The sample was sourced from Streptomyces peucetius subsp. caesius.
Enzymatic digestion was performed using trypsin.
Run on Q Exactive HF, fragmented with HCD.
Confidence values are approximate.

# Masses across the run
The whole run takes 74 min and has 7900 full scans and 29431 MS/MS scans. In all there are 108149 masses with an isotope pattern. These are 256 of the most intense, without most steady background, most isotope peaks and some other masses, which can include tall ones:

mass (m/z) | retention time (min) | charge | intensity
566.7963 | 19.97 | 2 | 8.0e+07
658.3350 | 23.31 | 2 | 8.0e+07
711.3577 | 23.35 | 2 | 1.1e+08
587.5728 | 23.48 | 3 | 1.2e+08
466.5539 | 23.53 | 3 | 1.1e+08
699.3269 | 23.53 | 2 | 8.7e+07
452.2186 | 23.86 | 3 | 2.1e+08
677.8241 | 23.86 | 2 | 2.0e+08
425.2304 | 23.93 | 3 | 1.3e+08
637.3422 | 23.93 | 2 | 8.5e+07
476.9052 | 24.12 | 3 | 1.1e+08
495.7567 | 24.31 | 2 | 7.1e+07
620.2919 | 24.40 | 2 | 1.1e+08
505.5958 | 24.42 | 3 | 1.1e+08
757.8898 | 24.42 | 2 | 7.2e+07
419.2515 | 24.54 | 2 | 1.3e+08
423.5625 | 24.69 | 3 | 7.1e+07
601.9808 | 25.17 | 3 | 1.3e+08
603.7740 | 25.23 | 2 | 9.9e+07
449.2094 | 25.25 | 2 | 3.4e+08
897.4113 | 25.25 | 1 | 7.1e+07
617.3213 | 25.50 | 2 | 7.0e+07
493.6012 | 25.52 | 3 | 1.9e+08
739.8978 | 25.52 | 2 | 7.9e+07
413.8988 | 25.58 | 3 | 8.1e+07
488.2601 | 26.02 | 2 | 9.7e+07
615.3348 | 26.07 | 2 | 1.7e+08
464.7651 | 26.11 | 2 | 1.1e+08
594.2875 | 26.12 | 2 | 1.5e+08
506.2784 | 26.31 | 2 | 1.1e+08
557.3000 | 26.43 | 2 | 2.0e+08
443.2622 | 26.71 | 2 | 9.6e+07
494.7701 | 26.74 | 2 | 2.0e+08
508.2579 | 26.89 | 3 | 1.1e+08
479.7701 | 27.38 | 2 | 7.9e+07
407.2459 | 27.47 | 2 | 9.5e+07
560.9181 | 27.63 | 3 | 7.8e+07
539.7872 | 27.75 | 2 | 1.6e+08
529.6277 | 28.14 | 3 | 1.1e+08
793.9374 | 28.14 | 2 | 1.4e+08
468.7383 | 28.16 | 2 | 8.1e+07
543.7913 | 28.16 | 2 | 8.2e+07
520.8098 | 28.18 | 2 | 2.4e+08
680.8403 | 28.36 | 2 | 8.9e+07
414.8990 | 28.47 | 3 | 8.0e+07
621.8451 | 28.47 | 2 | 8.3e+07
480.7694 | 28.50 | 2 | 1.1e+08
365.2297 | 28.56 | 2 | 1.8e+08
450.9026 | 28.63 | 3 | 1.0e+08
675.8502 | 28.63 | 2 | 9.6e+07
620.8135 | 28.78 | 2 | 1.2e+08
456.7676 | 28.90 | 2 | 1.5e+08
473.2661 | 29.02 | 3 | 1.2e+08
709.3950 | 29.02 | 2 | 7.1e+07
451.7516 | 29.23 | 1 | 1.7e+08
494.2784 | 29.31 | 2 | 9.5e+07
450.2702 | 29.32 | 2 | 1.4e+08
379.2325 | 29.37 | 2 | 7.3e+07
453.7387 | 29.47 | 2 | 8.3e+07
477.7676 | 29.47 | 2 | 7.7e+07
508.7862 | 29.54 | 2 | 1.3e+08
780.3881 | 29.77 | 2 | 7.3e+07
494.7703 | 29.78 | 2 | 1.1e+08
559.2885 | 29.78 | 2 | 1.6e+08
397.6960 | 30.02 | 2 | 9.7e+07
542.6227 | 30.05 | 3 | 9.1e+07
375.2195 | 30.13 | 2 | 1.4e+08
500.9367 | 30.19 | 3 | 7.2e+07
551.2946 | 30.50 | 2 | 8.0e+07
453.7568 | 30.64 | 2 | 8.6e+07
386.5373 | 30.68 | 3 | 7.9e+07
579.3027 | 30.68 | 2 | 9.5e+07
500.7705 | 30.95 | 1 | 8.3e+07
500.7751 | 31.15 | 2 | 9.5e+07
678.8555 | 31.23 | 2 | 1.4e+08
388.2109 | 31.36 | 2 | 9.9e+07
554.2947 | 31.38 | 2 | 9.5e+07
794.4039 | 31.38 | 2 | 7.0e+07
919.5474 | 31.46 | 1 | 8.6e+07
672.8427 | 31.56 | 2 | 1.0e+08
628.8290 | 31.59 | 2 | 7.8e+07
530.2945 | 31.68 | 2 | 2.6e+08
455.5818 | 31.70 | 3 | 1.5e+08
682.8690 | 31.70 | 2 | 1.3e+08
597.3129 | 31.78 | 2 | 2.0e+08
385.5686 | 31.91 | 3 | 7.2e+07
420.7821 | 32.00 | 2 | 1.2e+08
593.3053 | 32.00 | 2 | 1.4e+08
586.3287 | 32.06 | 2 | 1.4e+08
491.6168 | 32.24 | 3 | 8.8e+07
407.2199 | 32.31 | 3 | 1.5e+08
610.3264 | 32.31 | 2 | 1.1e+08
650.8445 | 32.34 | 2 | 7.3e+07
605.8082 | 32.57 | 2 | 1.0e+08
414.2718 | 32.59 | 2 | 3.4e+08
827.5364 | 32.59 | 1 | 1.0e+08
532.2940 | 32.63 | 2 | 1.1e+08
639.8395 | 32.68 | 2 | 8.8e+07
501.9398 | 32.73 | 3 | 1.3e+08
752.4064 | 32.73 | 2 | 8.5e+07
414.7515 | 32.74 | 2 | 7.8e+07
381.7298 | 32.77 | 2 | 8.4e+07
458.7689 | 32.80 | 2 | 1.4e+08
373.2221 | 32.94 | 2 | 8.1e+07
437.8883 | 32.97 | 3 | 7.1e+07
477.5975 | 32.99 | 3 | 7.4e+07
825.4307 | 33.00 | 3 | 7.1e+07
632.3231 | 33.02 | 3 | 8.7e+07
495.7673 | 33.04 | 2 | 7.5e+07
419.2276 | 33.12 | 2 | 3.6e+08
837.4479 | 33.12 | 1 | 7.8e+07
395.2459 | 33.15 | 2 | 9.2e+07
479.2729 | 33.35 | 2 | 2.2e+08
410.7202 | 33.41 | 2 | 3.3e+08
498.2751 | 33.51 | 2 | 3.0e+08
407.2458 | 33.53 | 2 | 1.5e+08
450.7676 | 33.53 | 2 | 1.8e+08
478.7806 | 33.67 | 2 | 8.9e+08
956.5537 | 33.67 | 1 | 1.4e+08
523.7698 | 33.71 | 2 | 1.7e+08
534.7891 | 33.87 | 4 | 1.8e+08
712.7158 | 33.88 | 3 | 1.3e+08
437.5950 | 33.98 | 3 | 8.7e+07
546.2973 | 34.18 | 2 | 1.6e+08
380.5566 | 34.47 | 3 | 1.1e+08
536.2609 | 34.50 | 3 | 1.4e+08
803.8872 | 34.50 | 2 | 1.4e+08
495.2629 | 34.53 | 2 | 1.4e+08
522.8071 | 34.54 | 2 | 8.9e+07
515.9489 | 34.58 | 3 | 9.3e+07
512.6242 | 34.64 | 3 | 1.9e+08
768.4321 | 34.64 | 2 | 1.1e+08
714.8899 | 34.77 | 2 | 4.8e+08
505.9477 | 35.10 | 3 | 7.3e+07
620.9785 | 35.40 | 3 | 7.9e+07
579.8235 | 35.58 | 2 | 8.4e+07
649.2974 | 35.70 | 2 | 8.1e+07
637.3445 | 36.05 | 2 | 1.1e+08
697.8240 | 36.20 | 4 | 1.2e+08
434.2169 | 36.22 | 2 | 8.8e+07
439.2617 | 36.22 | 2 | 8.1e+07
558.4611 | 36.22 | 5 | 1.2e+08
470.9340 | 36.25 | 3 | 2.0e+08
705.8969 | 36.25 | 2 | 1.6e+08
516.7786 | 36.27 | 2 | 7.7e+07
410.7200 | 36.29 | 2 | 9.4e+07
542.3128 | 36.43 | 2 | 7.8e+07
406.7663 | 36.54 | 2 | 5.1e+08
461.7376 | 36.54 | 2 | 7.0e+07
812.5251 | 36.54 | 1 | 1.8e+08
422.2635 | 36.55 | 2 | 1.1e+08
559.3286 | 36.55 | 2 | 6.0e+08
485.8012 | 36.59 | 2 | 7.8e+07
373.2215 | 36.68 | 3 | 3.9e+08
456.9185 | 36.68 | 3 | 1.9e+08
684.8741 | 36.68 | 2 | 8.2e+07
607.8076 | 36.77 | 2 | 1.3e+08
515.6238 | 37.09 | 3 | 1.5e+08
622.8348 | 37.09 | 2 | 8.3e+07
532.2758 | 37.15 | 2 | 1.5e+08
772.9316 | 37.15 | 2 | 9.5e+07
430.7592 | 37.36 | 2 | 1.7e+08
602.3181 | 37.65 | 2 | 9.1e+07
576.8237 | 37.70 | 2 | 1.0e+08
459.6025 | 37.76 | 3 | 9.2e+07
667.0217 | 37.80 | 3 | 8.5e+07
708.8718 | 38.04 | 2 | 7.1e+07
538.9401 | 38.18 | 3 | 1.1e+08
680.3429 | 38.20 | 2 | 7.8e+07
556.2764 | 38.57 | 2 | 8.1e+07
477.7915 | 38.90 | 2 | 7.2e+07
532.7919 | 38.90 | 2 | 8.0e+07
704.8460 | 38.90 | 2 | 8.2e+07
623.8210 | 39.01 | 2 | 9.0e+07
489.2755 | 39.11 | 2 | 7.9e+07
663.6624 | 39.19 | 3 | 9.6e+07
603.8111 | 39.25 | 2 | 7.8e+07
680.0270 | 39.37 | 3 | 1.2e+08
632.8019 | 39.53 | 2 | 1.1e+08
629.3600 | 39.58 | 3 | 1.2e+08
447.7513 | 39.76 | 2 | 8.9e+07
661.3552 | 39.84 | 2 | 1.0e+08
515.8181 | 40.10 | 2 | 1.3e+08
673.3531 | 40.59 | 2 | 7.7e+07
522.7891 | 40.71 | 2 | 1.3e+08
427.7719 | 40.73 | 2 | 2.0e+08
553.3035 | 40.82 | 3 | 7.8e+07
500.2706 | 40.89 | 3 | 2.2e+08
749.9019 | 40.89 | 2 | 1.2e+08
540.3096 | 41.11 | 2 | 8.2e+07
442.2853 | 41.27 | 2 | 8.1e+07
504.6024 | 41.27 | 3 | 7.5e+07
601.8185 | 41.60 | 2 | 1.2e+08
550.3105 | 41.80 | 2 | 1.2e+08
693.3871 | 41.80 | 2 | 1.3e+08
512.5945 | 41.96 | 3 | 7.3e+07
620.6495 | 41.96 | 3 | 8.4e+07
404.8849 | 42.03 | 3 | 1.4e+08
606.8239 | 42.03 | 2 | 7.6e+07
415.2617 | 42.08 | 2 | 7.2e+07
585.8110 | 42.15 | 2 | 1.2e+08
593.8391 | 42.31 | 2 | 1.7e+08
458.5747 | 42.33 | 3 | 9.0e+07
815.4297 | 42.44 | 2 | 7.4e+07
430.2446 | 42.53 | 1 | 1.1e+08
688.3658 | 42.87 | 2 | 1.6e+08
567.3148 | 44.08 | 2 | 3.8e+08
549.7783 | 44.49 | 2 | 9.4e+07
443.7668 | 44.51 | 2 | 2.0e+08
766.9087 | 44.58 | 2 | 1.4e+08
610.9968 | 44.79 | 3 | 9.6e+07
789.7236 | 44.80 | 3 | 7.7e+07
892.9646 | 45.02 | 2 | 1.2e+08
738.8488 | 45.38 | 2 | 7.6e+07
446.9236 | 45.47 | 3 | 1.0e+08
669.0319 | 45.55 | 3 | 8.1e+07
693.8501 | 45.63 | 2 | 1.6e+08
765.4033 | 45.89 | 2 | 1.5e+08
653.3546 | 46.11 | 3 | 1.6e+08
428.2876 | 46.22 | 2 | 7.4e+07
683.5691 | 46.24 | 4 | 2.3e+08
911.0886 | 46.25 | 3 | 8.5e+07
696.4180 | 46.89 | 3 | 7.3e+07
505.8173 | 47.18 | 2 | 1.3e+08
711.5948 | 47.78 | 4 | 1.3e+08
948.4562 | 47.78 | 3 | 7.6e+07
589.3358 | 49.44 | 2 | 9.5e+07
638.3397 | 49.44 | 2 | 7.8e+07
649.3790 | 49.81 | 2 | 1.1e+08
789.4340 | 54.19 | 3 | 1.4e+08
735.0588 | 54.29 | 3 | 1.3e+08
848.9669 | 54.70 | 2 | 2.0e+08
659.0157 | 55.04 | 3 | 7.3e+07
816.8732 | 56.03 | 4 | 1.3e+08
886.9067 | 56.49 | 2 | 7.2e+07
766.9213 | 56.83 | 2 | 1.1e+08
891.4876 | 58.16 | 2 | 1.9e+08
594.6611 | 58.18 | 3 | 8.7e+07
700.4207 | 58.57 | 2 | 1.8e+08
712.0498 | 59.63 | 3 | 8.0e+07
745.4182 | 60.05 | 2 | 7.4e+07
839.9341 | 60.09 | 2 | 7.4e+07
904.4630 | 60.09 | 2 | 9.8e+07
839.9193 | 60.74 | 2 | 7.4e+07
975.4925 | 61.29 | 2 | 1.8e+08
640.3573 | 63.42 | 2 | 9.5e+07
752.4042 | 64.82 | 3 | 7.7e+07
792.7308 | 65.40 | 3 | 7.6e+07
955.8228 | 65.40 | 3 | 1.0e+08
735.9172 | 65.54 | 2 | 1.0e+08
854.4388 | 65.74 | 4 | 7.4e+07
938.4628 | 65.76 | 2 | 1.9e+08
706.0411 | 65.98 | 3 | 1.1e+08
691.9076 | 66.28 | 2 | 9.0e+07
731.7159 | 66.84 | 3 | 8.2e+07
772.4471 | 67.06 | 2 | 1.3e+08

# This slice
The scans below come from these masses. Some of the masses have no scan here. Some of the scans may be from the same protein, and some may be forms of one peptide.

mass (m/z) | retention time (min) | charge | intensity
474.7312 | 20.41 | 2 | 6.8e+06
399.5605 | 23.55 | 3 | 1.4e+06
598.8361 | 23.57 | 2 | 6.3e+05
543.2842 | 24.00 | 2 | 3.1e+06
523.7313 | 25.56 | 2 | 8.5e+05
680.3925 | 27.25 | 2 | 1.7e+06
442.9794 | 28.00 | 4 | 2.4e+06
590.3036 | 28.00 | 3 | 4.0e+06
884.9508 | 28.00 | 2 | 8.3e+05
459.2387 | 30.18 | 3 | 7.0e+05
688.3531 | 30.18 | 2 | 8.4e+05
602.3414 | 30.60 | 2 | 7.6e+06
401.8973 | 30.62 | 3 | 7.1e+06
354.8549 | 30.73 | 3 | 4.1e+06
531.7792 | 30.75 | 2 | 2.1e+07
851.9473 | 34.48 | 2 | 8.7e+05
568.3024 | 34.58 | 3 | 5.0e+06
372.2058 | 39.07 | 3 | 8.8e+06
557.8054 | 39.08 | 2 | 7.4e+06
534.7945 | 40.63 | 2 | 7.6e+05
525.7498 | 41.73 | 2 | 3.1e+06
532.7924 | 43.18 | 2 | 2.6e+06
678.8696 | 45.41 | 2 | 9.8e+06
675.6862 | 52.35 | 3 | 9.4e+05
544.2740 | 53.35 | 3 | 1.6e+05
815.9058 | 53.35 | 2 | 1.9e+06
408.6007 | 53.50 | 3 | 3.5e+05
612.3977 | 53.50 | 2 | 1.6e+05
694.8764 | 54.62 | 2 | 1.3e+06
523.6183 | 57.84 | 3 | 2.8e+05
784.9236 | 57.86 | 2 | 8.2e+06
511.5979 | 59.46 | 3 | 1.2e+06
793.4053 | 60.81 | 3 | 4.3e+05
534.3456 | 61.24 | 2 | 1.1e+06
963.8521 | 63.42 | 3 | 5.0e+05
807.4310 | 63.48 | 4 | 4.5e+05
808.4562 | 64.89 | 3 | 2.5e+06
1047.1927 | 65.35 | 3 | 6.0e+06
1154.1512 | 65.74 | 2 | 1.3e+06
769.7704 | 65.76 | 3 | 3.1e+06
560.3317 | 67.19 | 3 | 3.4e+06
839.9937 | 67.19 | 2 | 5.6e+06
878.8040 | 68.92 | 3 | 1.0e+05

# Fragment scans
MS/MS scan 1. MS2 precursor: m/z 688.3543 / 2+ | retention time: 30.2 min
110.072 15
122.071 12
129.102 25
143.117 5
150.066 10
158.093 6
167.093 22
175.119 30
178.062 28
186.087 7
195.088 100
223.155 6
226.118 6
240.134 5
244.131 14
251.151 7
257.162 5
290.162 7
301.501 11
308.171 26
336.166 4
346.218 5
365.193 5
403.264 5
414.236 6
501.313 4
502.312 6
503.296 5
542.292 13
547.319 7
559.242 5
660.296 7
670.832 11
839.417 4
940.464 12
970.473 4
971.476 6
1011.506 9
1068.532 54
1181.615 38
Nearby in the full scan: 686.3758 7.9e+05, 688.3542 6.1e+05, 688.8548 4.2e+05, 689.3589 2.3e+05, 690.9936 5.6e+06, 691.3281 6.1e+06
Peaks accounted for: 175.119 y1 | 547.319 y5 | 839.417 y7 | 940.464 y8 | 1011.506 y9 | 1068.532 y10 | 1181.615 y11 | 195.088 b2 | 308.171 b3 | 365.193 b4 | 158.093 y1-NH3 | 290.162 b3-H2O | 167.093 a2 | 223.155 internal HL-CO | 251.151 internal HL | 110.072 H immonium
Candidate: GHLGATYESIATR
ID confidence: 0.99
Runners-up: -

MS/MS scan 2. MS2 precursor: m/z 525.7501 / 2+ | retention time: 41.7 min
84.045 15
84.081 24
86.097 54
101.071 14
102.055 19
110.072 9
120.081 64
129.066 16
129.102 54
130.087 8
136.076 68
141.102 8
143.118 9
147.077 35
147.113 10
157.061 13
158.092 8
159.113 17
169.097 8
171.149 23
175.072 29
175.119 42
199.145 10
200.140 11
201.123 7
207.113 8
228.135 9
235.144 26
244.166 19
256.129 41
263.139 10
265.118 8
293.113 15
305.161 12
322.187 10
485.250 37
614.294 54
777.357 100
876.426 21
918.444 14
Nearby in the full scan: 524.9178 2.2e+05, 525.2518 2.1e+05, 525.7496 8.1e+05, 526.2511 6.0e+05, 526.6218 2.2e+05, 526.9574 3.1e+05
Peaks accounted for: 175.119 y1 | 322.187 y2 | 485.250 y3 | 614.294 y4 | 777.357 y5 | 876.426 y6 | 175.072 b2 | 158.092 y1-NH3 | 305.161 y2-NH3 | 157.061 b2-H2O | 256.129 b3-H2O | 147.077 a2 | 235.144 internal VY-CO | 263.139 internal VY | 265.118 internal YE-CO | 293.113 internal YE | 84.045 E-H2O immonium | 102.055 E immonium | 120.081 F immonium | 136.076 Y immonium
Candidate: SSVYEYFR
ID confidence: 0.99
Runners-up: -

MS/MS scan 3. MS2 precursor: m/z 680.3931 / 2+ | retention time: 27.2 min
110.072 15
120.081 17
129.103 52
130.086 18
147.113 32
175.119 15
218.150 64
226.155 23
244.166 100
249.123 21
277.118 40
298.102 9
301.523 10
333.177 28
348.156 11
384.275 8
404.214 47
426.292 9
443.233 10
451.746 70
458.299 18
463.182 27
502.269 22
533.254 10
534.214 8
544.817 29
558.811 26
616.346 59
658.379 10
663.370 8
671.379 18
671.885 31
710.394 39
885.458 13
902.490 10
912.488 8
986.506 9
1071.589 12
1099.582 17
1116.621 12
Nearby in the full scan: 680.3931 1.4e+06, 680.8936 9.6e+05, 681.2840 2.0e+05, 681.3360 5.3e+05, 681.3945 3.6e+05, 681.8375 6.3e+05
Peaks accounted for: 147.113 y1 | 244.166 y2 | 458.299 y4 | 426.292 b3 | 902.490 b7 | 451.746 b7++ | 502.269 b8++ | 1116.621 b9 | 558.811 b9++ | 129.103 y1-H2O | 130.086 y1-NH3 | 226.155 y2-H2O | 885.458 b7-NH3 | 443.233 b7-NH3++ | 986.506 b8-NH3 | 1099.582 b9-NH3 | 671.379 p-H2O++ | 671.885 p-NH3++
Candidate: RLRPYTDTLPK
ID confidence: 0.99
Runners-up: -

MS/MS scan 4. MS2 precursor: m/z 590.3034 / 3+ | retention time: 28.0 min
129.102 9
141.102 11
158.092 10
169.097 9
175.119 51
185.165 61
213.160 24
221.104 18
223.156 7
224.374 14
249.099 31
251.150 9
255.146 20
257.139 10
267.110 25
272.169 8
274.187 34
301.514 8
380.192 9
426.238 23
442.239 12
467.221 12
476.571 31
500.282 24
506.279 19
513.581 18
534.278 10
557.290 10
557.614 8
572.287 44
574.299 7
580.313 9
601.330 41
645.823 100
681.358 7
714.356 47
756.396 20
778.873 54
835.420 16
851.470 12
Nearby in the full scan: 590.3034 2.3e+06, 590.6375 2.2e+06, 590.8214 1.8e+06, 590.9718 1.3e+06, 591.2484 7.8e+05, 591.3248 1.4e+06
Peaks accounted for: 175.119 y1 | 756.396 y6 | 572.287 y9++ | 645.823 y10++ | 714.356 y11++ | 476.571 y11+++ | 778.873 y12++ | 835.420 y13++ | 213.160 b2 | 158.092 y1-NH3 | 257.139 y4-H2O++ | 185.165 a2 | 249.099 internal EH-H2O | 267.110 internal EH | 380.192 internal LEH
Candidate: VLEHFAC(cam)RPQVQER
ID confidence: 0.99
Runners-up: -
Probably co-isolated: ISEHLTPEVR, 2+, precursor 590.82. Ions: 274.187 y2 | 500.282 y4 | 580.313 b5 | 601.330 y5 | 681.358 b6 | 851.470 y7

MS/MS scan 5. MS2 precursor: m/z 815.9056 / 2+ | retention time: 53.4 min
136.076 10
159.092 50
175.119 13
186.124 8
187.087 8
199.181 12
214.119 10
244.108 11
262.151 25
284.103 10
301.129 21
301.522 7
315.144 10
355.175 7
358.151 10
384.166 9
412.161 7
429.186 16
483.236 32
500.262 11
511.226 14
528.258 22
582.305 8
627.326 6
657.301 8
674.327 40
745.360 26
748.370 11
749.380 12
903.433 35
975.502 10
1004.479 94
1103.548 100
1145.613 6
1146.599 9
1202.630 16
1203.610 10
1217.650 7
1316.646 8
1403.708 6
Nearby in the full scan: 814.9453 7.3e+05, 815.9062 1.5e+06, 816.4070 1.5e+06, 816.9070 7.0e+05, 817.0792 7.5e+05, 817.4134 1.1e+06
Peaks accounted for: 175.119 y1 | 262.151 y2 | 674.327 y5 | 745.360 y6 | 903.433 y8 | 1004.479 y9 | 1103.548 y10 | 1202.630 y11 | 1316.646 y12 | 315.144 b3 | 429.186 b4 | 528.258 b5 | 627.326 b6 | 657.301 y5-NH3 | 412.161 b4-NH3 | 511.226 b5-NH3 | 500.262 a5 | 186.124 internal NV-CO | 214.119 internal NV | 244.108 internal GW | 301.129 internal WN | 355.175 internal APW | 358.151 internal GWN | 159.092 W immonium
Candidate: AGWNVVTSAAPWESR
ID confidence: 0.99
Runners-up: -

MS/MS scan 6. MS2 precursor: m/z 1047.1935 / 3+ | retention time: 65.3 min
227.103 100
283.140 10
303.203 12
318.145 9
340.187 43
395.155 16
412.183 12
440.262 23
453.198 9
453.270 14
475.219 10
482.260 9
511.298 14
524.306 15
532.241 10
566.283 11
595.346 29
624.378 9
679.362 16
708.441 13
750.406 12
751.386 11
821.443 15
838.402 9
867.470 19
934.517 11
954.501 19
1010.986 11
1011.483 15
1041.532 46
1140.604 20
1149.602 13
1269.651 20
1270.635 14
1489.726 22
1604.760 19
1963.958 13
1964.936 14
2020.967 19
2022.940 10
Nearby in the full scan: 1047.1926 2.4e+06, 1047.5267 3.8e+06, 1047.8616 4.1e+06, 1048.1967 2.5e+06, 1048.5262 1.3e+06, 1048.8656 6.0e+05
Peaks accounted for: nothing assigned
Candidate: unassigned

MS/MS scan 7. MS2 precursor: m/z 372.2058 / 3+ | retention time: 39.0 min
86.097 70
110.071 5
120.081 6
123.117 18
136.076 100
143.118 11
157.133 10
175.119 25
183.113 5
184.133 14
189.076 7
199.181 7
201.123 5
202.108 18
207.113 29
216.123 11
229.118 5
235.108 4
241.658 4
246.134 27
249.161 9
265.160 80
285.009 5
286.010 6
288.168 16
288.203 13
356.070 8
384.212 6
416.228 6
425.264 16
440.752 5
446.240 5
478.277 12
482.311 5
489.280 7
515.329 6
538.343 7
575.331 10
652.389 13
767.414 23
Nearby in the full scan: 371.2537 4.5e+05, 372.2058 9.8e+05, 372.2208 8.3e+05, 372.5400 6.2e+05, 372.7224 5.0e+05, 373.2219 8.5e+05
Peaks accounted for: 175.119 y1 | 288.203 y2 | 425.264 y3 | 538.343 y4 | 652.389 y5 | 767.414 y6 | 384.212 y6++ | 440.752 y7++ | 235.108 b2 | 207.113 a2 | 201.123 internal LD-CO | 229.118 internal LD | 478.277 internal NLHI | 86.097 L/I immonium | 110.071 H immonium | 136.076 Y immonium
Candidate: AYLDNLHIR
ID confidence: 0.99
Runners-up: -

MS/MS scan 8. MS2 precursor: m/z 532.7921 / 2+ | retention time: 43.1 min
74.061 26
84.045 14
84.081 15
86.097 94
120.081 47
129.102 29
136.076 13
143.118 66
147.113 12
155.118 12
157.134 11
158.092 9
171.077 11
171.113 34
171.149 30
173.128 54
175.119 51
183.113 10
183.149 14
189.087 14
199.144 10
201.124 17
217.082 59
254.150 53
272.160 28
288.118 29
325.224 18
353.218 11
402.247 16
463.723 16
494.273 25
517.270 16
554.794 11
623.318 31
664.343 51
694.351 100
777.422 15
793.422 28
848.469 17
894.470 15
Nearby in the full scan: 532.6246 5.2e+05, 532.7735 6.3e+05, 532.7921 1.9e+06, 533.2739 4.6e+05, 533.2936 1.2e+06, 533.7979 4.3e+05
Peaks accounted for: 175.119 y1 | 494.273 y4 | 623.318 y5 | 694.351 y6 | 793.422 y7 | 894.470 y8 | 171.113 b2 | 272.160 b3 | 158.092 y1-NH3 | 254.150 b3-H2O | 353.218 b4-H2O | 143.118 a2 | 173.128 internal TV-CO | 183.113 internal TV-H2O | 201.124 internal TV | 74.061 T immonium | 84.045 E-H2O immonium | 86.097 L/I immonium | 120.081 F immonium
Candidate: GLTVAEFTAR
ID confidence: 0.99
Runners-up: -

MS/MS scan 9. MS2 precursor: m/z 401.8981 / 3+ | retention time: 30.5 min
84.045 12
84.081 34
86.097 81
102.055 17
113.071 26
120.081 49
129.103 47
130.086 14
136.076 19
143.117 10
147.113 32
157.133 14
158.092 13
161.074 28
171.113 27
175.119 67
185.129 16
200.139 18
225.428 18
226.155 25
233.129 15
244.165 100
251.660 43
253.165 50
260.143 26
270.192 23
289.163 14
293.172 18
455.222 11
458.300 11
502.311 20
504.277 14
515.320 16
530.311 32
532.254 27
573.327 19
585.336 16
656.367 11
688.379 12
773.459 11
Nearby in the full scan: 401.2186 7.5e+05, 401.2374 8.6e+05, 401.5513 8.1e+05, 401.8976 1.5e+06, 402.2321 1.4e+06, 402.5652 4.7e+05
Compared with scan 3, this peptide measures about 156.10 Da lighter. Recurring here: that scan's y1, y2 and y4. Moved by the same mass: that scan's b3 to 270.192 (b2 here).
Peaks accounted for: 147.113 y1 | 244.165 y2 | 458.300 y4 | 573.327 y5 | 270.192 b2 | 530.311 b4 | 129.103 y1-H2O | 130.086 y1-NH3 | 226.155 y2-H2O | 656.367 y6-H2O | 253.165 b2-NH3 | 175.119 b3-H2O++ | 502.311 a4 | 84.081 K-NH3 immonium | 86.097 L/I immonium | 136.076 Y immonium
Candidate: LRPYTDTLPK
ID confidence: 0.99
Runners-up: -

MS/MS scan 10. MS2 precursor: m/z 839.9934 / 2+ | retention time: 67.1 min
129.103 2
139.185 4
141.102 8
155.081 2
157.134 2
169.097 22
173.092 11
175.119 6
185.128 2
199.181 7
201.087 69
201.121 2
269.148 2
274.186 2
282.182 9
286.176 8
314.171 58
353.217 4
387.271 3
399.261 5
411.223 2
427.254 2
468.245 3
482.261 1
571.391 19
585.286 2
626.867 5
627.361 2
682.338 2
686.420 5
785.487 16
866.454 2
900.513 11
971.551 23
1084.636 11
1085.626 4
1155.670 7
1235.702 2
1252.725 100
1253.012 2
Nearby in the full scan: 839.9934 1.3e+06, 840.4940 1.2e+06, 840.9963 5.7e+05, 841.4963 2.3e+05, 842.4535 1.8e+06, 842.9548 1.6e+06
Peaks accounted for: 175.119 y1 | 274.186 y2 | 387.271 y3 | 571.391 y5 | 686.420 y6 | 785.487 y7 | 900.513 y8 | 971.551 y9 | 1084.636 y10 | 1155.670 y11 | 1252.725 y12 | 626.867 y12++ | 201.087 b2 | 314.171 b3 | 427.254 b4 | 1235.702 y12-NH3 | 173.092 a2 | 286.176 a3 | 399.261 a4 | 141.102 internal PA-CO | 157.134 internal AI-CO | 169.097 internal PA | 185.128 internal AI | 282.182 internal IPA | 353.217 internal PAIA | 468.245 internal PAIAD
Candidate: AELIPAIADVDAILVR
ID confidence: 0.99
Runners-up: -

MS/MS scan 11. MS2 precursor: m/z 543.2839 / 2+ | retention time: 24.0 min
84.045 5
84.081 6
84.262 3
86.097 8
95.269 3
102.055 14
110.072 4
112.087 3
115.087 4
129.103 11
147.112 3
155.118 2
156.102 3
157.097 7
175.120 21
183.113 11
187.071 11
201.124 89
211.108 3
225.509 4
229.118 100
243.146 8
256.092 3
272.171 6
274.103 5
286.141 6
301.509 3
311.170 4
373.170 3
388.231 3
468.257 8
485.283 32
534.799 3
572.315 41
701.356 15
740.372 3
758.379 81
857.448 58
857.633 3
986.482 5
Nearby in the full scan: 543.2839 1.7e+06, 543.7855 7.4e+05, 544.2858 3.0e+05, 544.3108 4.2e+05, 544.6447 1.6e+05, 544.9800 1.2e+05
Peaks accounted for: 175.120 y1 | 388.231 y4 | 485.283 y5 | 243.146 y5++ | 572.315 y6 | 701.356 y7 | 758.379 y8 | 857.448 y9 | 986.482 y10 | 229.118 b2 | 468.257 y5-NH3 | 740.372 y8-H2O | 211.108 b2-H2O | 201.124 a2 | 129.103 internal VG-CO | 157.097 internal VG | 187.071 internal GE | 256.092 internal GES-H2O | 274.103 internal GES | 286.141 internal EVG | 311.170 internal PGGV | 373.170 internal VGES | 84.045 E-H2O immonium | 102.055 E immonium | 112.087 R-NH3 immonium
Candidate: VEVGESPGGVR
ID confidence: 0.99
Runners-up: -

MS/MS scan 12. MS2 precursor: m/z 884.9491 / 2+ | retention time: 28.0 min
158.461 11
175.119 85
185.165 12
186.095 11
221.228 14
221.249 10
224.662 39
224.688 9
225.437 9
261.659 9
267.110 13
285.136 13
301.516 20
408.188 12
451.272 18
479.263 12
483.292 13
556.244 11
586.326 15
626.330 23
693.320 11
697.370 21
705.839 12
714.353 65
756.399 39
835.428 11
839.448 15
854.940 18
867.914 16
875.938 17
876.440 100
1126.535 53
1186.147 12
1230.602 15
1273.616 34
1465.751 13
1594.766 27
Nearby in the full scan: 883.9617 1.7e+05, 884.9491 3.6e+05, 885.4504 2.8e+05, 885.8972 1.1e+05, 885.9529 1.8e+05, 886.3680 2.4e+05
The same neutral mass as scan 4, in a different charge state and at about the same time. Recurring here: scan 4's y1, y6, y11++ and y13++.
Peaks accounted for: 175.119 y1 | 756.399 y6 | 714.353 y11++ | 835.428 y13++ | 479.263 b4 | 626.330 b5 | 697.370 b6 | 1465.751 b12 | 1594.766 b13 | 1126.535 y9-NH3 | 1273.616 y10-NH3 | 705.839 y11-NH3++ | 185.165 a2 | 875.938 p-H2O++ | 876.440 p-NH3++ | 267.110 internal EH | 285.136 internal HF
Candidate: VLEHFAC(cam)RPQVQER
ID confidence: 0.99
Runners-up: -

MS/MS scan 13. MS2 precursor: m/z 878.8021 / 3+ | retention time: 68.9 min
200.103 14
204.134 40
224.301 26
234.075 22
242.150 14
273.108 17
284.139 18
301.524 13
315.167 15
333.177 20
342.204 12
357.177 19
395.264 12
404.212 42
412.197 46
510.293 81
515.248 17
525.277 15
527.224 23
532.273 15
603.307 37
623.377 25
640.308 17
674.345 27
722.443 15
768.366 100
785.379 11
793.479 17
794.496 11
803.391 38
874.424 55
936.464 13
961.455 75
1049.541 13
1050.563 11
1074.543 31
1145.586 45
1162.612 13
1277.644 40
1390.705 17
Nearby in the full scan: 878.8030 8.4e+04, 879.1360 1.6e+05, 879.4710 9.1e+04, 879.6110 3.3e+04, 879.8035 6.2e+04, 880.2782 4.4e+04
Peaks accounted for: 204.134 y2 | 333.177 y3 | 404.212 y4 | 532.273 y5 | 603.307 y6 | 674.345 y7 | 803.391 y8 | 874.424 y9 | 961.455 y10 | 1074.543 y11 | 1145.586 y12 | 242.150 b2 | 357.177 b3 | 640.308 b5 | 768.366 b6 | 936.464 b8 | 1049.541 b9 | 1162.612 b10 | 1277.644 b11 | 315.167 y3-H2O | 515.248 y5-NH3 | 785.379 y8-H2O | 200.103 internal AQ | 284.139 internal PW | 342.204 internal LLD | 395.264 internal PALL | 412.197 internal PWQ | 510.293 internal PALLD | 527.224 internal QDPW | 623.377 internal PALLDL
Candidate: LQDPWQPALLDLVALSAEAAQAEGK
ID confidence: 0.99
Runners-up: -

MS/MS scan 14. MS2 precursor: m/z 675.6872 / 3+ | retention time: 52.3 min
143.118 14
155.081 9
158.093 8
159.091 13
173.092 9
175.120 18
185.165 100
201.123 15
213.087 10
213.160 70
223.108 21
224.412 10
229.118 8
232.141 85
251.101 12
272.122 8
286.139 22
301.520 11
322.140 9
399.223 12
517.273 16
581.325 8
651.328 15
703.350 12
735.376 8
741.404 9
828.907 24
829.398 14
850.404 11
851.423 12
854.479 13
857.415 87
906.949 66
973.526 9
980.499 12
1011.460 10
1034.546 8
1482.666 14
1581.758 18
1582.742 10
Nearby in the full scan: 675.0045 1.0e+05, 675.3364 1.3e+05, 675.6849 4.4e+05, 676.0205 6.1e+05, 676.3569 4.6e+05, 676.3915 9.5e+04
Peaks accounted for: 175.120 y1 | 232.141 y2 | 517.273 y5 | 703.350 y6 | 651.328 y11++ | 828.907 y14++ | 857.415 y15++ | 906.949 y16++ | 213.160 b2 | 158.093 y1-NH3 | 185.165 a2 | 155.081 internal GP | 201.123 internal EV-CO | 229.118 internal EV | 272.122 internal VDG | 286.139 internal AVD | 159.091 W immonium
Candidate: VLVGPEEVRDEVWAVDGR
ID confidence: 0.90
Runners-up: -

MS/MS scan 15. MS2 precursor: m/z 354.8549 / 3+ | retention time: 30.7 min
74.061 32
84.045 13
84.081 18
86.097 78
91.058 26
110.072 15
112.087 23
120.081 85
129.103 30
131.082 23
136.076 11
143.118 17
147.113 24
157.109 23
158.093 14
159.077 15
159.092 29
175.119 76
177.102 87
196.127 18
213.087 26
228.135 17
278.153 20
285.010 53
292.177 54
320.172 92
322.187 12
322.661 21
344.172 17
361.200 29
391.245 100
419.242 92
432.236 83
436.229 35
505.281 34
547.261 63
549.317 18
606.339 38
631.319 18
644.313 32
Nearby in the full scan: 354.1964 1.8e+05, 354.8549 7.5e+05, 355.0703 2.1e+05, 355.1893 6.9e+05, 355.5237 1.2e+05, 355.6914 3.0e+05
Peaks accounted for: 175.119 y1 | 361.200 y2 | 432.236 y3 | 547.261 y4 | 644.313 y5 | 322.661 y5++ | 320.172 b2 | 419.242 b3 | 631.319 b5 | 157.109 y1-H2O | 158.093 y1-NH3 | 344.172 y2-NH3 | 292.177 a2 | 391.245 a3 | 213.087 internal PD | 112.087 R-NH3 immonium | 136.076 Y immonium | 159.092 W immonium
Candidate: RYVPDAWR
ID confidence: 0.99
Runners-up: -

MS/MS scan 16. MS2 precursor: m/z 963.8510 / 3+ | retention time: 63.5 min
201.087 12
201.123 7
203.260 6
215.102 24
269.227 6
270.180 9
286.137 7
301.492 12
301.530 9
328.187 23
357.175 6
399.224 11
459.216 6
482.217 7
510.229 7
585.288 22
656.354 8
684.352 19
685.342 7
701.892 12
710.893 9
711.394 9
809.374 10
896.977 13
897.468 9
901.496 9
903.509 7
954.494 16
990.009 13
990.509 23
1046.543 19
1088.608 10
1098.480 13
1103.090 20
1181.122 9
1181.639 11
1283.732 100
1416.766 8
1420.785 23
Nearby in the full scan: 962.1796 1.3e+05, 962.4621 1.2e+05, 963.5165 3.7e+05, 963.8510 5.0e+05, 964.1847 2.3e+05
Peaks accounted for: 1088.608 y10 | 711.394 y13++ | 897.468 y17++ | 954.494 y18++ | 990.009 y19++ | 1046.543 y20++ | 1103.090 y21++ | 1181.122 y23++ | 215.102 b2 | 328.187 b3 | 399.224 b4 | 585.288 b6 | 684.352 b7 | 270.180 internal GVI | 286.137 internal EGV | 357.175 internal AEGV | 990.509 y19++ isotope
Candidate: DVLAEGVILANGDTVHPVSVEETLLAAR picked at isotope +1
ID confidence: 0.90
Runners-up: -

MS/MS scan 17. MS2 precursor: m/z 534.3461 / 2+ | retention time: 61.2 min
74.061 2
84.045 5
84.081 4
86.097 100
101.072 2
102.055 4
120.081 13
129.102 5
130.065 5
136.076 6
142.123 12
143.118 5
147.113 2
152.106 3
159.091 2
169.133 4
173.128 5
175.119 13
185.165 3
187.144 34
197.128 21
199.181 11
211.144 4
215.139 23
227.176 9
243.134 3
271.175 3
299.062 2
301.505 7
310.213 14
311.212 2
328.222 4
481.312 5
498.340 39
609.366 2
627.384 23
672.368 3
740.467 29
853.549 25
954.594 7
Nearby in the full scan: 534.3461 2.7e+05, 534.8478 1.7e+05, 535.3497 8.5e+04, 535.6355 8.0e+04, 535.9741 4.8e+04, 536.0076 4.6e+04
Peaks accounted for: 175.119 y1 | 498.340 y4 | 627.384 y5 | 740.467 y6 | 853.549 y7 | 954.594 y8 | 215.139 b2 | 328.222 b3 | 271.175 y2-NH3 | 481.312 y4-NH3 | 609.366 y5-H2O | 197.128 b2-H2O | 310.213 b3-H2O | 187.144 a2 | 199.181 internal LL-CO | 211.144 internal PL | 227.176 internal LL | 243.134 internal LE | 74.061 T immonium | 84.045 E-H2O immonium | 86.097 L/I immonium | 102.055 E immonium
Candidate: ITLLEPLLR
ID confidence: 0.99
Runners-up: -

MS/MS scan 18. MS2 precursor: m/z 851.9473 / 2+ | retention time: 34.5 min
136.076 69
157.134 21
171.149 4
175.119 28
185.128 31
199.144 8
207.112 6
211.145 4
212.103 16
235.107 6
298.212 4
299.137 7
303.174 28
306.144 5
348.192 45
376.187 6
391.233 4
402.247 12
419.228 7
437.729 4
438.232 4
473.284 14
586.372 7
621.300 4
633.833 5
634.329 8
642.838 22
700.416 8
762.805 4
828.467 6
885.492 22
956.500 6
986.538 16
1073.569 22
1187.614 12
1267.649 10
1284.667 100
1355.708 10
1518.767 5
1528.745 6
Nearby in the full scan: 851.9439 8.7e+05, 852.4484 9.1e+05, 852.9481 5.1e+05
Peaks accounted for: 175.119 y1 | 303.174 y2 | 402.247 y3 | 473.284 y4 | 586.372 y5 | 700.416 y6 | 828.467 y7 | 885.492 y8 | 986.538 y9 | 1073.569 y10 | 1187.614 y11 | 1284.667 y12 | 642.838 y12++ | 1355.708 y13 | 1518.767 y14 | 185.128 b2 | 348.192 b3 | 419.228 b4 | 1267.649 y12-NH3 | 633.833 y12-H2O++ | 634.329 y12-NH3++ | 157.134 a2 | 391.233 a4 | 207.112 internal YA-CO | 212.103 internal PN | 235.107 internal YA | 299.137 internal PNS | 136.076 Y immonium
Candidate: AIYAPNSTGQNLAVQR
ID confidence: 0.99
Runners-up: -

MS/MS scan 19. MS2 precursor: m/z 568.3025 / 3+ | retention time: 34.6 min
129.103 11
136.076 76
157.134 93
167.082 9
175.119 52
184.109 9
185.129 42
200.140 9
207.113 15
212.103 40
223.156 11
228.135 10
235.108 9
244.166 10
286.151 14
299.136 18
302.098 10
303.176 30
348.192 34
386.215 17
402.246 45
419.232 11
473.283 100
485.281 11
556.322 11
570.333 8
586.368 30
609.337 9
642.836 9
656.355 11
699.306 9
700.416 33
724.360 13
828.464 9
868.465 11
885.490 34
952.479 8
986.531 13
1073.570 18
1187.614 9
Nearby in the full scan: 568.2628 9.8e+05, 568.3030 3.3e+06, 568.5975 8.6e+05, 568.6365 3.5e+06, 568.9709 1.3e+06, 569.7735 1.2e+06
Same neutral mass as scan 18, at another charge and at about the same time. The peaks in common include that scan's y5, y6, y7, y8, y9, y10, y11 and y12++.
Peaks accounted for: 175.119 y1 | 303.176 y2 | 402.246 y3 | 473.283 y4 | 586.368 y5 | 700.416 y6 | 828.464 y7 | 885.490 y8 | 986.531 y9 | 1073.570 y10 | 1187.614 y11 | 642.836 y12++ | 185.129 b2 | 348.192 b3 | 419.232 b4 | 286.151 y2-NH3 | 868.465 y8-NH3 | 157.134 a2 | 184.109 internal PN-CO | 200.140 internal NL-CO | 207.113 internal YA-CO | 212.103 internal PN | 228.135 internal NL | 235.108 internal YA | 299.136 internal PNS | 136.076 Y immonium
Candidate: AIYAPNSTGQNLAVQR
ID confidence: 0.99
Runners-up: -

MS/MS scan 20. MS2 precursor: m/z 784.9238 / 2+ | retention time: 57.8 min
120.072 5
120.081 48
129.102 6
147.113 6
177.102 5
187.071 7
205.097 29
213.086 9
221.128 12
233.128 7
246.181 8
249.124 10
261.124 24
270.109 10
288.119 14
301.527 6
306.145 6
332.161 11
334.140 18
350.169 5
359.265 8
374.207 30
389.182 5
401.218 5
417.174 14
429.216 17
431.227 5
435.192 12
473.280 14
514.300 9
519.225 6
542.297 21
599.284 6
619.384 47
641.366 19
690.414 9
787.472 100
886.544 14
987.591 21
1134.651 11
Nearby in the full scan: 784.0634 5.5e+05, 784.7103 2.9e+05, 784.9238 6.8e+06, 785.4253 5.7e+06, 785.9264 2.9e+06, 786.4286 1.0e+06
Peaks accounted for: 147.113 y1 | 246.181 y2 | 359.265 y3 | 619.384 y5 | 690.414 y6 | 787.472 y7 | 886.544 y8 | 987.591 y9 | 1134.651 y10 | 205.097 b2 | 334.140 b3 | 435.192 b4 | 129.102 y1-H2O | 417.174 b4-H2O | 177.102 a2 | 306.145 a3 | 187.071 internal GE | 221.128 internal TF-CO | 233.128 internal PY-CO | 249.124 internal TF | 261.124 internal PY | 270.109 internal GET-H2O | 288.119 internal GET | 332.161 internal APY | 350.169 internal TFT | 374.207 internal PYI | 429.216 internal PAPY | 542.297 internal PAPYI | 641.366 internal PAPYIV | 120.081 F immonium
Candidate: FGETFTVPAPYIVK
ID confidence: 0.99
Runners-up: -

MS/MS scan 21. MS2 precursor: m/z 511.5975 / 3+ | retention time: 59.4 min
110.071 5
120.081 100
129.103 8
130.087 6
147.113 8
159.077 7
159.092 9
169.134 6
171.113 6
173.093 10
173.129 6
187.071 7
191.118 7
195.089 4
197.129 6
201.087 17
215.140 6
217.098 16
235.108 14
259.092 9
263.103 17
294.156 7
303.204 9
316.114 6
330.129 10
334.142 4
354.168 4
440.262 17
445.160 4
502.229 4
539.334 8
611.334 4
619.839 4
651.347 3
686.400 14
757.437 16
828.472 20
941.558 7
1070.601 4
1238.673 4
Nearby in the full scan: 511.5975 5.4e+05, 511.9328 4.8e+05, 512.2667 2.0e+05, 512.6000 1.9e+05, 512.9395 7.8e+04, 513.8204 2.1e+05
Peaks accounted for: 147.113 y1 | 303.204 y3 | 440.262 y4 | 539.334 y5 | 686.400 y6 | 757.437 y7 | 828.472 y8 | 941.558 y9 | 1070.601 y10 | 263.103 b2 | 334.142 b3 | 129.103 y1-H2O | 130.087 y1-NH3 | 235.108 a2 | 159.077 internal DA-CO | 173.093 internal AE-CO | 187.071 internal DA | 195.089 internal HG | 201.087 internal AE | 259.092 internal EE | 294.156 internal VHG | 316.114 internal DAE | 330.129 internal AEE | 445.160 internal DAEE | 110.071 H immonium | 120.081 F immonium
Candidate: FDAEELAAFVHGVK
ID confidence: 0.99
Runners-up: -

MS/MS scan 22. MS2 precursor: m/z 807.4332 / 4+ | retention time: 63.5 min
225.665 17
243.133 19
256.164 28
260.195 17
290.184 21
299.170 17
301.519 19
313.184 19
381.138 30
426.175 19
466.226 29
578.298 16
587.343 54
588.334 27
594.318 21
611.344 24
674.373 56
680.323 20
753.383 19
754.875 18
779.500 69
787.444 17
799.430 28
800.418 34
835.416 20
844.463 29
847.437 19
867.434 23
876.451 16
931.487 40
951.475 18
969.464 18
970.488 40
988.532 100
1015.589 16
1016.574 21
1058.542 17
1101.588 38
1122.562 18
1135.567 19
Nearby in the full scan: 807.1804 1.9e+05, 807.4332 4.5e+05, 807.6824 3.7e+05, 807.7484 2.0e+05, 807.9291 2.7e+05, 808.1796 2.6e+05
Peaks accounted for: 260.195 y2 | 587.343 y5 | 674.373 y6 | 787.444 y7 | 844.463 y8 | 988.532 y10 | 1101.588 y11 | 256.164 b3 | 611.344 b7 | 847.437 b18++ | 931.487 y19-H2O++ | 594.318 b7-NH3 | 867.434 b19-NH3++ | 313.184 internal AAGL
Candidate: LAAAGLNPPKGPDGSVFTGMATAIGSGISPTELK picked at isotope +1
ID confidence: 0.90
Runners-up: -

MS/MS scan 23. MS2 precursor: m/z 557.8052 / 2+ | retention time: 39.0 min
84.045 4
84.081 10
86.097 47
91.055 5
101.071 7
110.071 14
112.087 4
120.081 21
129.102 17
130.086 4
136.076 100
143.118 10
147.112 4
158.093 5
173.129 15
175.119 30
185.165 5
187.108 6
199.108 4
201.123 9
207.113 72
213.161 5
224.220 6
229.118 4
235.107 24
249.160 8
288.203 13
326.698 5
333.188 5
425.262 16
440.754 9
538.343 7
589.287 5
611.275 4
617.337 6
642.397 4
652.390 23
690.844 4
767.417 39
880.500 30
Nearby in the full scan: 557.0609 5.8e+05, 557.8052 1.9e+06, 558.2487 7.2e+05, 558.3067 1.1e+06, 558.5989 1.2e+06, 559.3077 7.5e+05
The same neutral mass as scan 7, in a different charge state and at about the same time. The peaks in common include scan 7's b2, y1, y2, y3, y4, y5, y6 and y7++.
Peaks accounted for: 175.119 y1 | 288.203 y2 | 425.262 y3 | 538.343 y4 | 652.390 y5 | 326.698 y5++ | 767.417 y6 | 880.500 y7 | 440.754 y7++ | 235.107 b2 | 158.093 y1-NH3 | 207.113 a2 | 201.123 internal LD-CO | 229.118 internal LD | 86.097 L/I immonium | 110.071 H immonium | 112.087 R-NH3 immonium | 136.076 Y immonium
Candidate: AYLDNLHIR
ID confidence: 0.99
Runners-up: -

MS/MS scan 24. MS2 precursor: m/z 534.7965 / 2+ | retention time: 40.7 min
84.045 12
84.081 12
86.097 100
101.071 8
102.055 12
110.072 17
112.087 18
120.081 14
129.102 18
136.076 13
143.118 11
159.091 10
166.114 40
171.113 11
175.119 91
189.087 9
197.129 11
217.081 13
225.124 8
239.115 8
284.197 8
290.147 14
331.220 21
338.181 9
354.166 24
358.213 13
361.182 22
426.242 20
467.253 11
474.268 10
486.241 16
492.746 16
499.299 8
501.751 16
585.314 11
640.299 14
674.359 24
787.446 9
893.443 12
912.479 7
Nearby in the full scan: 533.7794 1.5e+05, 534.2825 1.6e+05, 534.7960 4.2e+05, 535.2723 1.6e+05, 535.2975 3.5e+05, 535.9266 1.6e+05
Peaks accounted for: 175.119 y1 | 331.220 y2 | 358.213 y6++ | 225.124 b2 | 354.166 b3 | 467.253 b4 | 486.241 y4-NH3 | 585.314 y5-NH3 | 84.045 a1 | 197.129 a2 | 86.097 L/I immonium | 101.071 Q immonium | 102.055 E immonium | 112.087 R-NH3 immonium
Candidate: (pyro)-QLELVGDRR
ID confidence: 0.99
Runners-up: -

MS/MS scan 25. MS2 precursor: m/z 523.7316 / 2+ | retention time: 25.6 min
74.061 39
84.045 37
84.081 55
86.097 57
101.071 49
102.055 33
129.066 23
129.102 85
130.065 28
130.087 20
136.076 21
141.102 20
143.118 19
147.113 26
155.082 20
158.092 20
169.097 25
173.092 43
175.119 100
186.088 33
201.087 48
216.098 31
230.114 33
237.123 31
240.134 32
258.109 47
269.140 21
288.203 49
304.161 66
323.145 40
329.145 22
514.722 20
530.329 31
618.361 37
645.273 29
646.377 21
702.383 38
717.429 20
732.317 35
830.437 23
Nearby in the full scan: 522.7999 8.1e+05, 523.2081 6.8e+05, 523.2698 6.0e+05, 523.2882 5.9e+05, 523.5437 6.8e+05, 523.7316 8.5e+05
Peaks accounted for: 175.119 y1 | 304.161 y2 | 323.145 y5++ | 732.317 y6 | 158.092 y1-NH3 | 101.071 a1 | 514.722 p-H2O++ | 84.045 E-H2O immonium | 102.055 E immonium
Candidate: QWSPEDER
ID confidence: 0.99
Runners-up: -

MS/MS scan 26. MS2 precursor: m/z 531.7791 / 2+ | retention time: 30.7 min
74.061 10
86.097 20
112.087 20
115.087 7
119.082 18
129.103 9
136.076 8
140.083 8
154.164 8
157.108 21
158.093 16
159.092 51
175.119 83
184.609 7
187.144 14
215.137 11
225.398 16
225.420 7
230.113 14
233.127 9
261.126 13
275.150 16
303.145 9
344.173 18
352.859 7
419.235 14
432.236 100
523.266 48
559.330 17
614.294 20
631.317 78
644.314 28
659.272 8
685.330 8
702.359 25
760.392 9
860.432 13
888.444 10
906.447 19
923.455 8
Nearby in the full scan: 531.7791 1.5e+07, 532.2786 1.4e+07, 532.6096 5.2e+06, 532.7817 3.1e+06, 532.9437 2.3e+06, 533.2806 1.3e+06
Same neutral mass as scan 15, in a different charge state and at about the same time. Recurring here: scan 15's b3, b5, y1, y3 and y5.
Peaks accounted for: 175.119 y1 | 432.236 y3 | 644.314 y5 | 906.447 y7 | 419.235 b3 | 631.317 b5 | 702.359 b6 | 888.444 b7 | 157.108 y1-H2O | 158.093 y1-NH3 | 344.173 y2-NH3 | 303.145 b2-NH3 | 614.294 b5-NH3 | 685.330 b6-NH3 | 523.266 p-NH3++ | 112.087 R-NH3 immonium | 136.076 Y immonium | 159.092 W immonium
Candidate: RYVPDAWR
ID confidence: 0.99
Runners-up: -

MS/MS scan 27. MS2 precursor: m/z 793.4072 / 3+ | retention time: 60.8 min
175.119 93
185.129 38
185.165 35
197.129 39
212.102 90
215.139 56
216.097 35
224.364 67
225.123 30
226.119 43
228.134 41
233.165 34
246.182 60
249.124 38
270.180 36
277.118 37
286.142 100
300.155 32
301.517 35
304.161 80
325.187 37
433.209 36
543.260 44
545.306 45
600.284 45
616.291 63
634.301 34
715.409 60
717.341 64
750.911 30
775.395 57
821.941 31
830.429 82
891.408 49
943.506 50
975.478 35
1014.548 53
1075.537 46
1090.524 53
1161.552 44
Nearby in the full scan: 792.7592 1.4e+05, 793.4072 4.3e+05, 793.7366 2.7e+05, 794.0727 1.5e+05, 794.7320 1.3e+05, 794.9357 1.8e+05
Peaks accounted for: nothing assigned
Candidate: not identified

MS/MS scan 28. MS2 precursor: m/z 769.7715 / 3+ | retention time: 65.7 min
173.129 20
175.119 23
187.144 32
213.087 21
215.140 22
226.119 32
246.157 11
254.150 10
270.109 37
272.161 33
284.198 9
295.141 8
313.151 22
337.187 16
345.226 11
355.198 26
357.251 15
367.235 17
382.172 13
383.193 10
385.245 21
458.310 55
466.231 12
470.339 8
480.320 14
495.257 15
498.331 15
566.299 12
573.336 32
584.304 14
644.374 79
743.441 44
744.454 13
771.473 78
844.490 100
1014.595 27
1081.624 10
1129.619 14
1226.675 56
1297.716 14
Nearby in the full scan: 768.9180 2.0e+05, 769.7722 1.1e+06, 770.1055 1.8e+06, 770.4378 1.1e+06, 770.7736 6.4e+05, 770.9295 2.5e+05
Peaks accounted for: 175.119 y1 | 246.157 y2 | 345.226 y3 | 458.310 y4 | 573.336 y5 | 644.374 y6 | 743.441 y7 | 844.490 y8 | 1014.595 y10 | 1129.619 y11 | 1226.675 y12 | 1297.716 y13 | 215.140 b2 | 272.161 b3 | 385.245 b4 | 498.331 b5 | 1081.624 b11 | 254.150 b3-H2O | 367.235 b4-H2O | 480.320 b5-H2O | 187.144 a2 | 357.251 a4 | 213.087 internal PD | 226.119 internal PQ | 270.109 internal PDG | 284.198 internal LGL | 295.141 internal PQS-H2O | 313.151 internal PQS | 383.193 internal PDGI | 584.304 internal PQSSIA
Candidate: TLGLLPQSSIAPDGITVADLVAR
ID confidence: 0.99
Runners-up: -

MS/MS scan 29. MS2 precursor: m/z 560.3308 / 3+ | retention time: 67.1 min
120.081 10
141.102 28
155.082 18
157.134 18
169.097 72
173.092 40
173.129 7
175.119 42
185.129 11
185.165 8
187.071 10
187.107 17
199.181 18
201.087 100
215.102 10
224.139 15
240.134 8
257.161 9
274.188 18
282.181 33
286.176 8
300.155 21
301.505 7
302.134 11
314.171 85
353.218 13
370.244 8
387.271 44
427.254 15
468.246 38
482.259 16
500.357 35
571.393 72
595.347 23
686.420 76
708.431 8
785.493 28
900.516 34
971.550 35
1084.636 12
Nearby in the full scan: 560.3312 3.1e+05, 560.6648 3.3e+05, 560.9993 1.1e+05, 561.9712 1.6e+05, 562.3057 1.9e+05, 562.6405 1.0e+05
Same neutral mass as scan 10, at another charge and at about the same time. Recurring here: that scan's y2, y3, y5, y6, y7, y8, y9 and y10.
Peaks accounted for: 175.119 y1 | 274.188 y2 | 387.271 y3 | 500.357 y4 | 571.393 y5 | 686.420 y6 | 785.493 y7 | 900.516 y8 | 971.550 y9 | 1084.636 y10 | 201.087 b2 | 314.171 b3 | 427.254 b4 | 595.347 b6 | 708.431 b7 | 257.161 y2-NH3 | 370.244 y3-NH3 | 173.092 a2 | 286.176 a3 | 141.102 internal PA-CO | 157.134 internal AI-CO | 169.097 internal PA | 185.129 internal AI | 187.071 internal AD | 187.107 internal DV-CO | 215.102 internal DV | 282.181 internal IPA | 300.155 internal IAD | 353.218 internal PAIA | 468.246 internal PAIAD
Candidate: AELIPAIADVDAILVR
ID confidence: 0.99
Runners-up: -

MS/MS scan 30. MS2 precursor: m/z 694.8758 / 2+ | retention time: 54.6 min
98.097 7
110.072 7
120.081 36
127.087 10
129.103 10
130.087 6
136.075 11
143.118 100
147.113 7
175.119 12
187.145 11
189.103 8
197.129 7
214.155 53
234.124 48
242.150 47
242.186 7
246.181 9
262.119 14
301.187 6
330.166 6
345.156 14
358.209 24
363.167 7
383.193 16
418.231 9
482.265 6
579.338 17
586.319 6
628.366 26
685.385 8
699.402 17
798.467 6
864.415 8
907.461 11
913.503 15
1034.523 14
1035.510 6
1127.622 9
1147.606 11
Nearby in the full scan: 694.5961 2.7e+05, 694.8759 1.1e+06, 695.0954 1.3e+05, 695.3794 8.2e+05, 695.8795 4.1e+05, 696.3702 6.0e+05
Peaks accounted for: 147.113 y1 | 246.181 y2 | 418.231 y4 | 628.366 y6 | 699.402 y7 | 798.467 y8 | 913.503 y9 | 1127.622 y11 | 262.119 b2 | 363.167 b3 | 129.103 y1-H2O | 130.087 y1-NH3 | 345.156 b3-H2O | 234.124 a2 | 330.166 internal TID | 383.193 internal DVAP | 120.081 F immonium
Candidate: (cam)-GFTIDVAPIGDVK
ID confidence: 0.65
Runners-up: -

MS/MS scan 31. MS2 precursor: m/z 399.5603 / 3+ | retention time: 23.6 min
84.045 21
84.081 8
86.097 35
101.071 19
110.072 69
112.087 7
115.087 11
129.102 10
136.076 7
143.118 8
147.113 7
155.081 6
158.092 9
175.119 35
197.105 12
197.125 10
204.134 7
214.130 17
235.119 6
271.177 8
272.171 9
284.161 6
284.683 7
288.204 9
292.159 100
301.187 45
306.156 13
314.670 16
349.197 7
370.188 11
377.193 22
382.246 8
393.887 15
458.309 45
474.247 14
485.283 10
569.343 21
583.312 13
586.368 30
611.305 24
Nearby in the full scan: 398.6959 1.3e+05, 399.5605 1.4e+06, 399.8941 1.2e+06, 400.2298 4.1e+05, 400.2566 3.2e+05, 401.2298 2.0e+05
Peaks accounted for: 175.119 y1 | 288.204 y2 | 458.309 y4 | 586.368 y5 | 214.130 b2 | 377.193 b3 | 474.247 b4 | 611.305 b5 | 306.156 b5++ | 370.188 b6++ | 158.092 y1-NH3 | 271.177 y2-NH3 | 569.343 y5-NH3 | 197.105 b2-NH3 | 349.197 a3 | 583.312 a5 | 393.887 p-NH3+++ | 235.119 internal PH | 84.045 Q-NH3 immonium | 86.097 L/I immonium | 101.071 Q immonium | 110.072 H immonium | 112.087 R-NH3 immonium | 136.076 Y immonium
Candidate: GRYPHQGLLR
ID confidence: 0.99
Runners-up: -

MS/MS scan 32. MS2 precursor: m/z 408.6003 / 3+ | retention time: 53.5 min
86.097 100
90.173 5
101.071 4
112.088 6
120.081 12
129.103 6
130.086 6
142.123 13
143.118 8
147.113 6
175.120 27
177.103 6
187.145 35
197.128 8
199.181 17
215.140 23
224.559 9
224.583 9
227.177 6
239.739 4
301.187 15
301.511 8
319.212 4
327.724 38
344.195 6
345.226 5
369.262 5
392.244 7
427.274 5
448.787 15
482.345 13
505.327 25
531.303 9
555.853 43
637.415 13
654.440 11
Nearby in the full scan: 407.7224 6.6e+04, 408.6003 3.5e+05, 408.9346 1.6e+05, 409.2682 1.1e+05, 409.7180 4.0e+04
Relative to scan 17, the neutral mass is about 156.10 Da heavier. The peaks in common include that scan's b2 and y1. Moved by the same mass: that scan's y4 to 654.440 (y5 here).
Peaks accounted for: 175.120 y1 | 654.440 y5 | 327.724 y5++ | 392.244 y6++ | 448.787 y7++ | 505.327 y8++ | 555.853 y9++ | 215.140 b2 | 427.274 y3-NH3 | 637.415 y5-NH3 | 319.212 y5-NH3++ | 197.128 b2-H2O | 187.145 a2 | 199.181 internal LL-CO | 227.177 internal LL | 86.097 L/I immonium | 112.088 R-NH3 immonium
Candidate: ITLLEPLLRR
ID confidence: 0.99
Runners-up: -

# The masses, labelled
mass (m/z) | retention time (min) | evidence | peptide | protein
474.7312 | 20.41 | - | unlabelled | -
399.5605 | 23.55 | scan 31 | GRYPHQGLLR | ABC transporter ATP-binding protein (A0ABY6I3F8)
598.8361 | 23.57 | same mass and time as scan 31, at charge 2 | GRYPHQGLLR | ABC transporter ATP-binding protein (A0ABY6I3F8)
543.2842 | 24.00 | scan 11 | VEVGESPGGVR | rsmG
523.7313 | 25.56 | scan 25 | QWSPEDER | ABC transporter ATP-binding protein (A0ABY6I3F8)
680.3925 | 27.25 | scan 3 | RLRPYTDTLPK | Phosphocholine cytidylyltransferase family protein (A0ABY6IFH6)
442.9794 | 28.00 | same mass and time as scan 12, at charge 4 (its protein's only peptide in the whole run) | VLEHFAC(cam)RPQVQER | folE (rests on one peptide)
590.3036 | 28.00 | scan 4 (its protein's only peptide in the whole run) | VLEHFAC(cam)RPQVQER | folE (rests on one peptide)
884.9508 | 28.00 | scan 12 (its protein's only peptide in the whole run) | VLEHFAC(cam)RPQVQER | folE (rests on one peptide)
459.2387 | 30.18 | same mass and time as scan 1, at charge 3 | GHLGATYESIATR | -
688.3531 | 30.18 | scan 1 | GHLGATYESIATR | -
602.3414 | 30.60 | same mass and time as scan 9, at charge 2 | LRPYTDTLPK | Phosphocholine cytidylyltransferase family protein (A0ABY6IFH6)
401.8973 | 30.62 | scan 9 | LRPYTDTLPK | Phosphocholine cytidylyltransferase family protein (A0ABY6IFH6)
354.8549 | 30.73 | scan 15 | RYVPDAWR | -
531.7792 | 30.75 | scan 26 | RYVPDAWR | -
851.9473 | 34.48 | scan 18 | AIYAPNSTGQNLAVQR | -
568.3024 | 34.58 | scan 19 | AIYAPNSTGQNLAVQR | -
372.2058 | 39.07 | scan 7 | AYLDNLHIR | -
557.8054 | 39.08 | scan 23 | AYLDNLHIR | -
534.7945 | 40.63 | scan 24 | (pyro)-QLELVGDRR | TetR/AcrR family transcriptional regulator (A0ABY6II35)
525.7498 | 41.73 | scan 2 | SSVYEYFR | TetR/AcrR family transcriptional regulator (A0ABY6II35)
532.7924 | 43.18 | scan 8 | GLTVAEFTAR | -
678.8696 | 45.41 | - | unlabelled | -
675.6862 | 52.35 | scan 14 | VLVGPEEVRDEVWAVDGR | Amidohydrolase family protein (A0ABY6I397)
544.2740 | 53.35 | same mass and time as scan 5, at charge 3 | AGWNVVTSAAPWESR | -
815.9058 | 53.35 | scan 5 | AGWNVVTSAAPWESR | -
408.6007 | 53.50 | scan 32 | ITLLEPLLRR | rsmG
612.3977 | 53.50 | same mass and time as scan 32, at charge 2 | ITLLEPLLRR | rsmG
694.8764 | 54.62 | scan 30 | (cam)-GFTIDVAPIGDVK (uncertain) | Phosphocholine cytidylyltransferase family protein (A0ABY6IFH6), if the peptide is right
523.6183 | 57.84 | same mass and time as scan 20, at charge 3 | FGETFTVPAPYIVK | -
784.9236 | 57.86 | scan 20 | FGETFTVPAPYIVK | -
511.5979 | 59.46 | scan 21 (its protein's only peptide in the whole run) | FDAEELAAFVHGVK | prmC (rests on one peptide)
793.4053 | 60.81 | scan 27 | unlabelled | -
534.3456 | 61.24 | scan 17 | ITLLEPLLR | rsmG
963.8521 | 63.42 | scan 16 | DVLAEGVILANGDTVHPVSVEETLLAAR picked at isotope +1 | Phosphocholine cytidylyltransferase family protein (A0ABY6IFH6)
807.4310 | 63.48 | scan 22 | LAAAGLNPPKGPDGSVFTGMATAIGSGISPTELK picked at isotope +1 | -
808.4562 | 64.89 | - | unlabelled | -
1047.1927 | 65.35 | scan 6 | unlabelled | -
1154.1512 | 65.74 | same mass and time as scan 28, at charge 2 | TLGLLPQSSIAPDGITVADLVAR | ABC transporter ATP-binding protein (A0ABY6I3F8)
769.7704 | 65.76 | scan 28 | TLGLLPQSSIAPDGITVADLVAR | ABC transporter ATP-binding protein (A0ABY6I3F8)
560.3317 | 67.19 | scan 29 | AELIPAIADVDAILVR | -
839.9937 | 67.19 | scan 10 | AELIPAIADVDAILVR | -
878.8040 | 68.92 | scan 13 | LQDPWQPALLDLVALSAEAAQAEGK | -

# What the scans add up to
- Scans 2 and 24: 2 peptides of TetR/AcrR family transcriptional regulator (OGH68_26610, A0ABY6II35). These scans cover residues 42-49 and 91-99 of its 188 residues.
- Scans 3, 9 and 16: 3 peptides of Phosphocholine cytidylyltransferase family protein (OGH68_32805, A0ABY6IFH6). These scans cover residues 13-23 and 103-130 of its 250 residues. Scan 30 may belong here too.
- Scans 11, 17 and 32: 3 peptides of Ribosomal RNA small subunit methyltransferase G (rsmG, A0ABY6I8E9). These scans cover residues 94-103 and 210-220 of its 238 residues.
- Scans 25, 28 and 31: 3 peptides of ABC transporter ATP-binding protein (OGH68_07720, A0ABY6I3F8). These scans cover residues 82-122 of its 272 residues.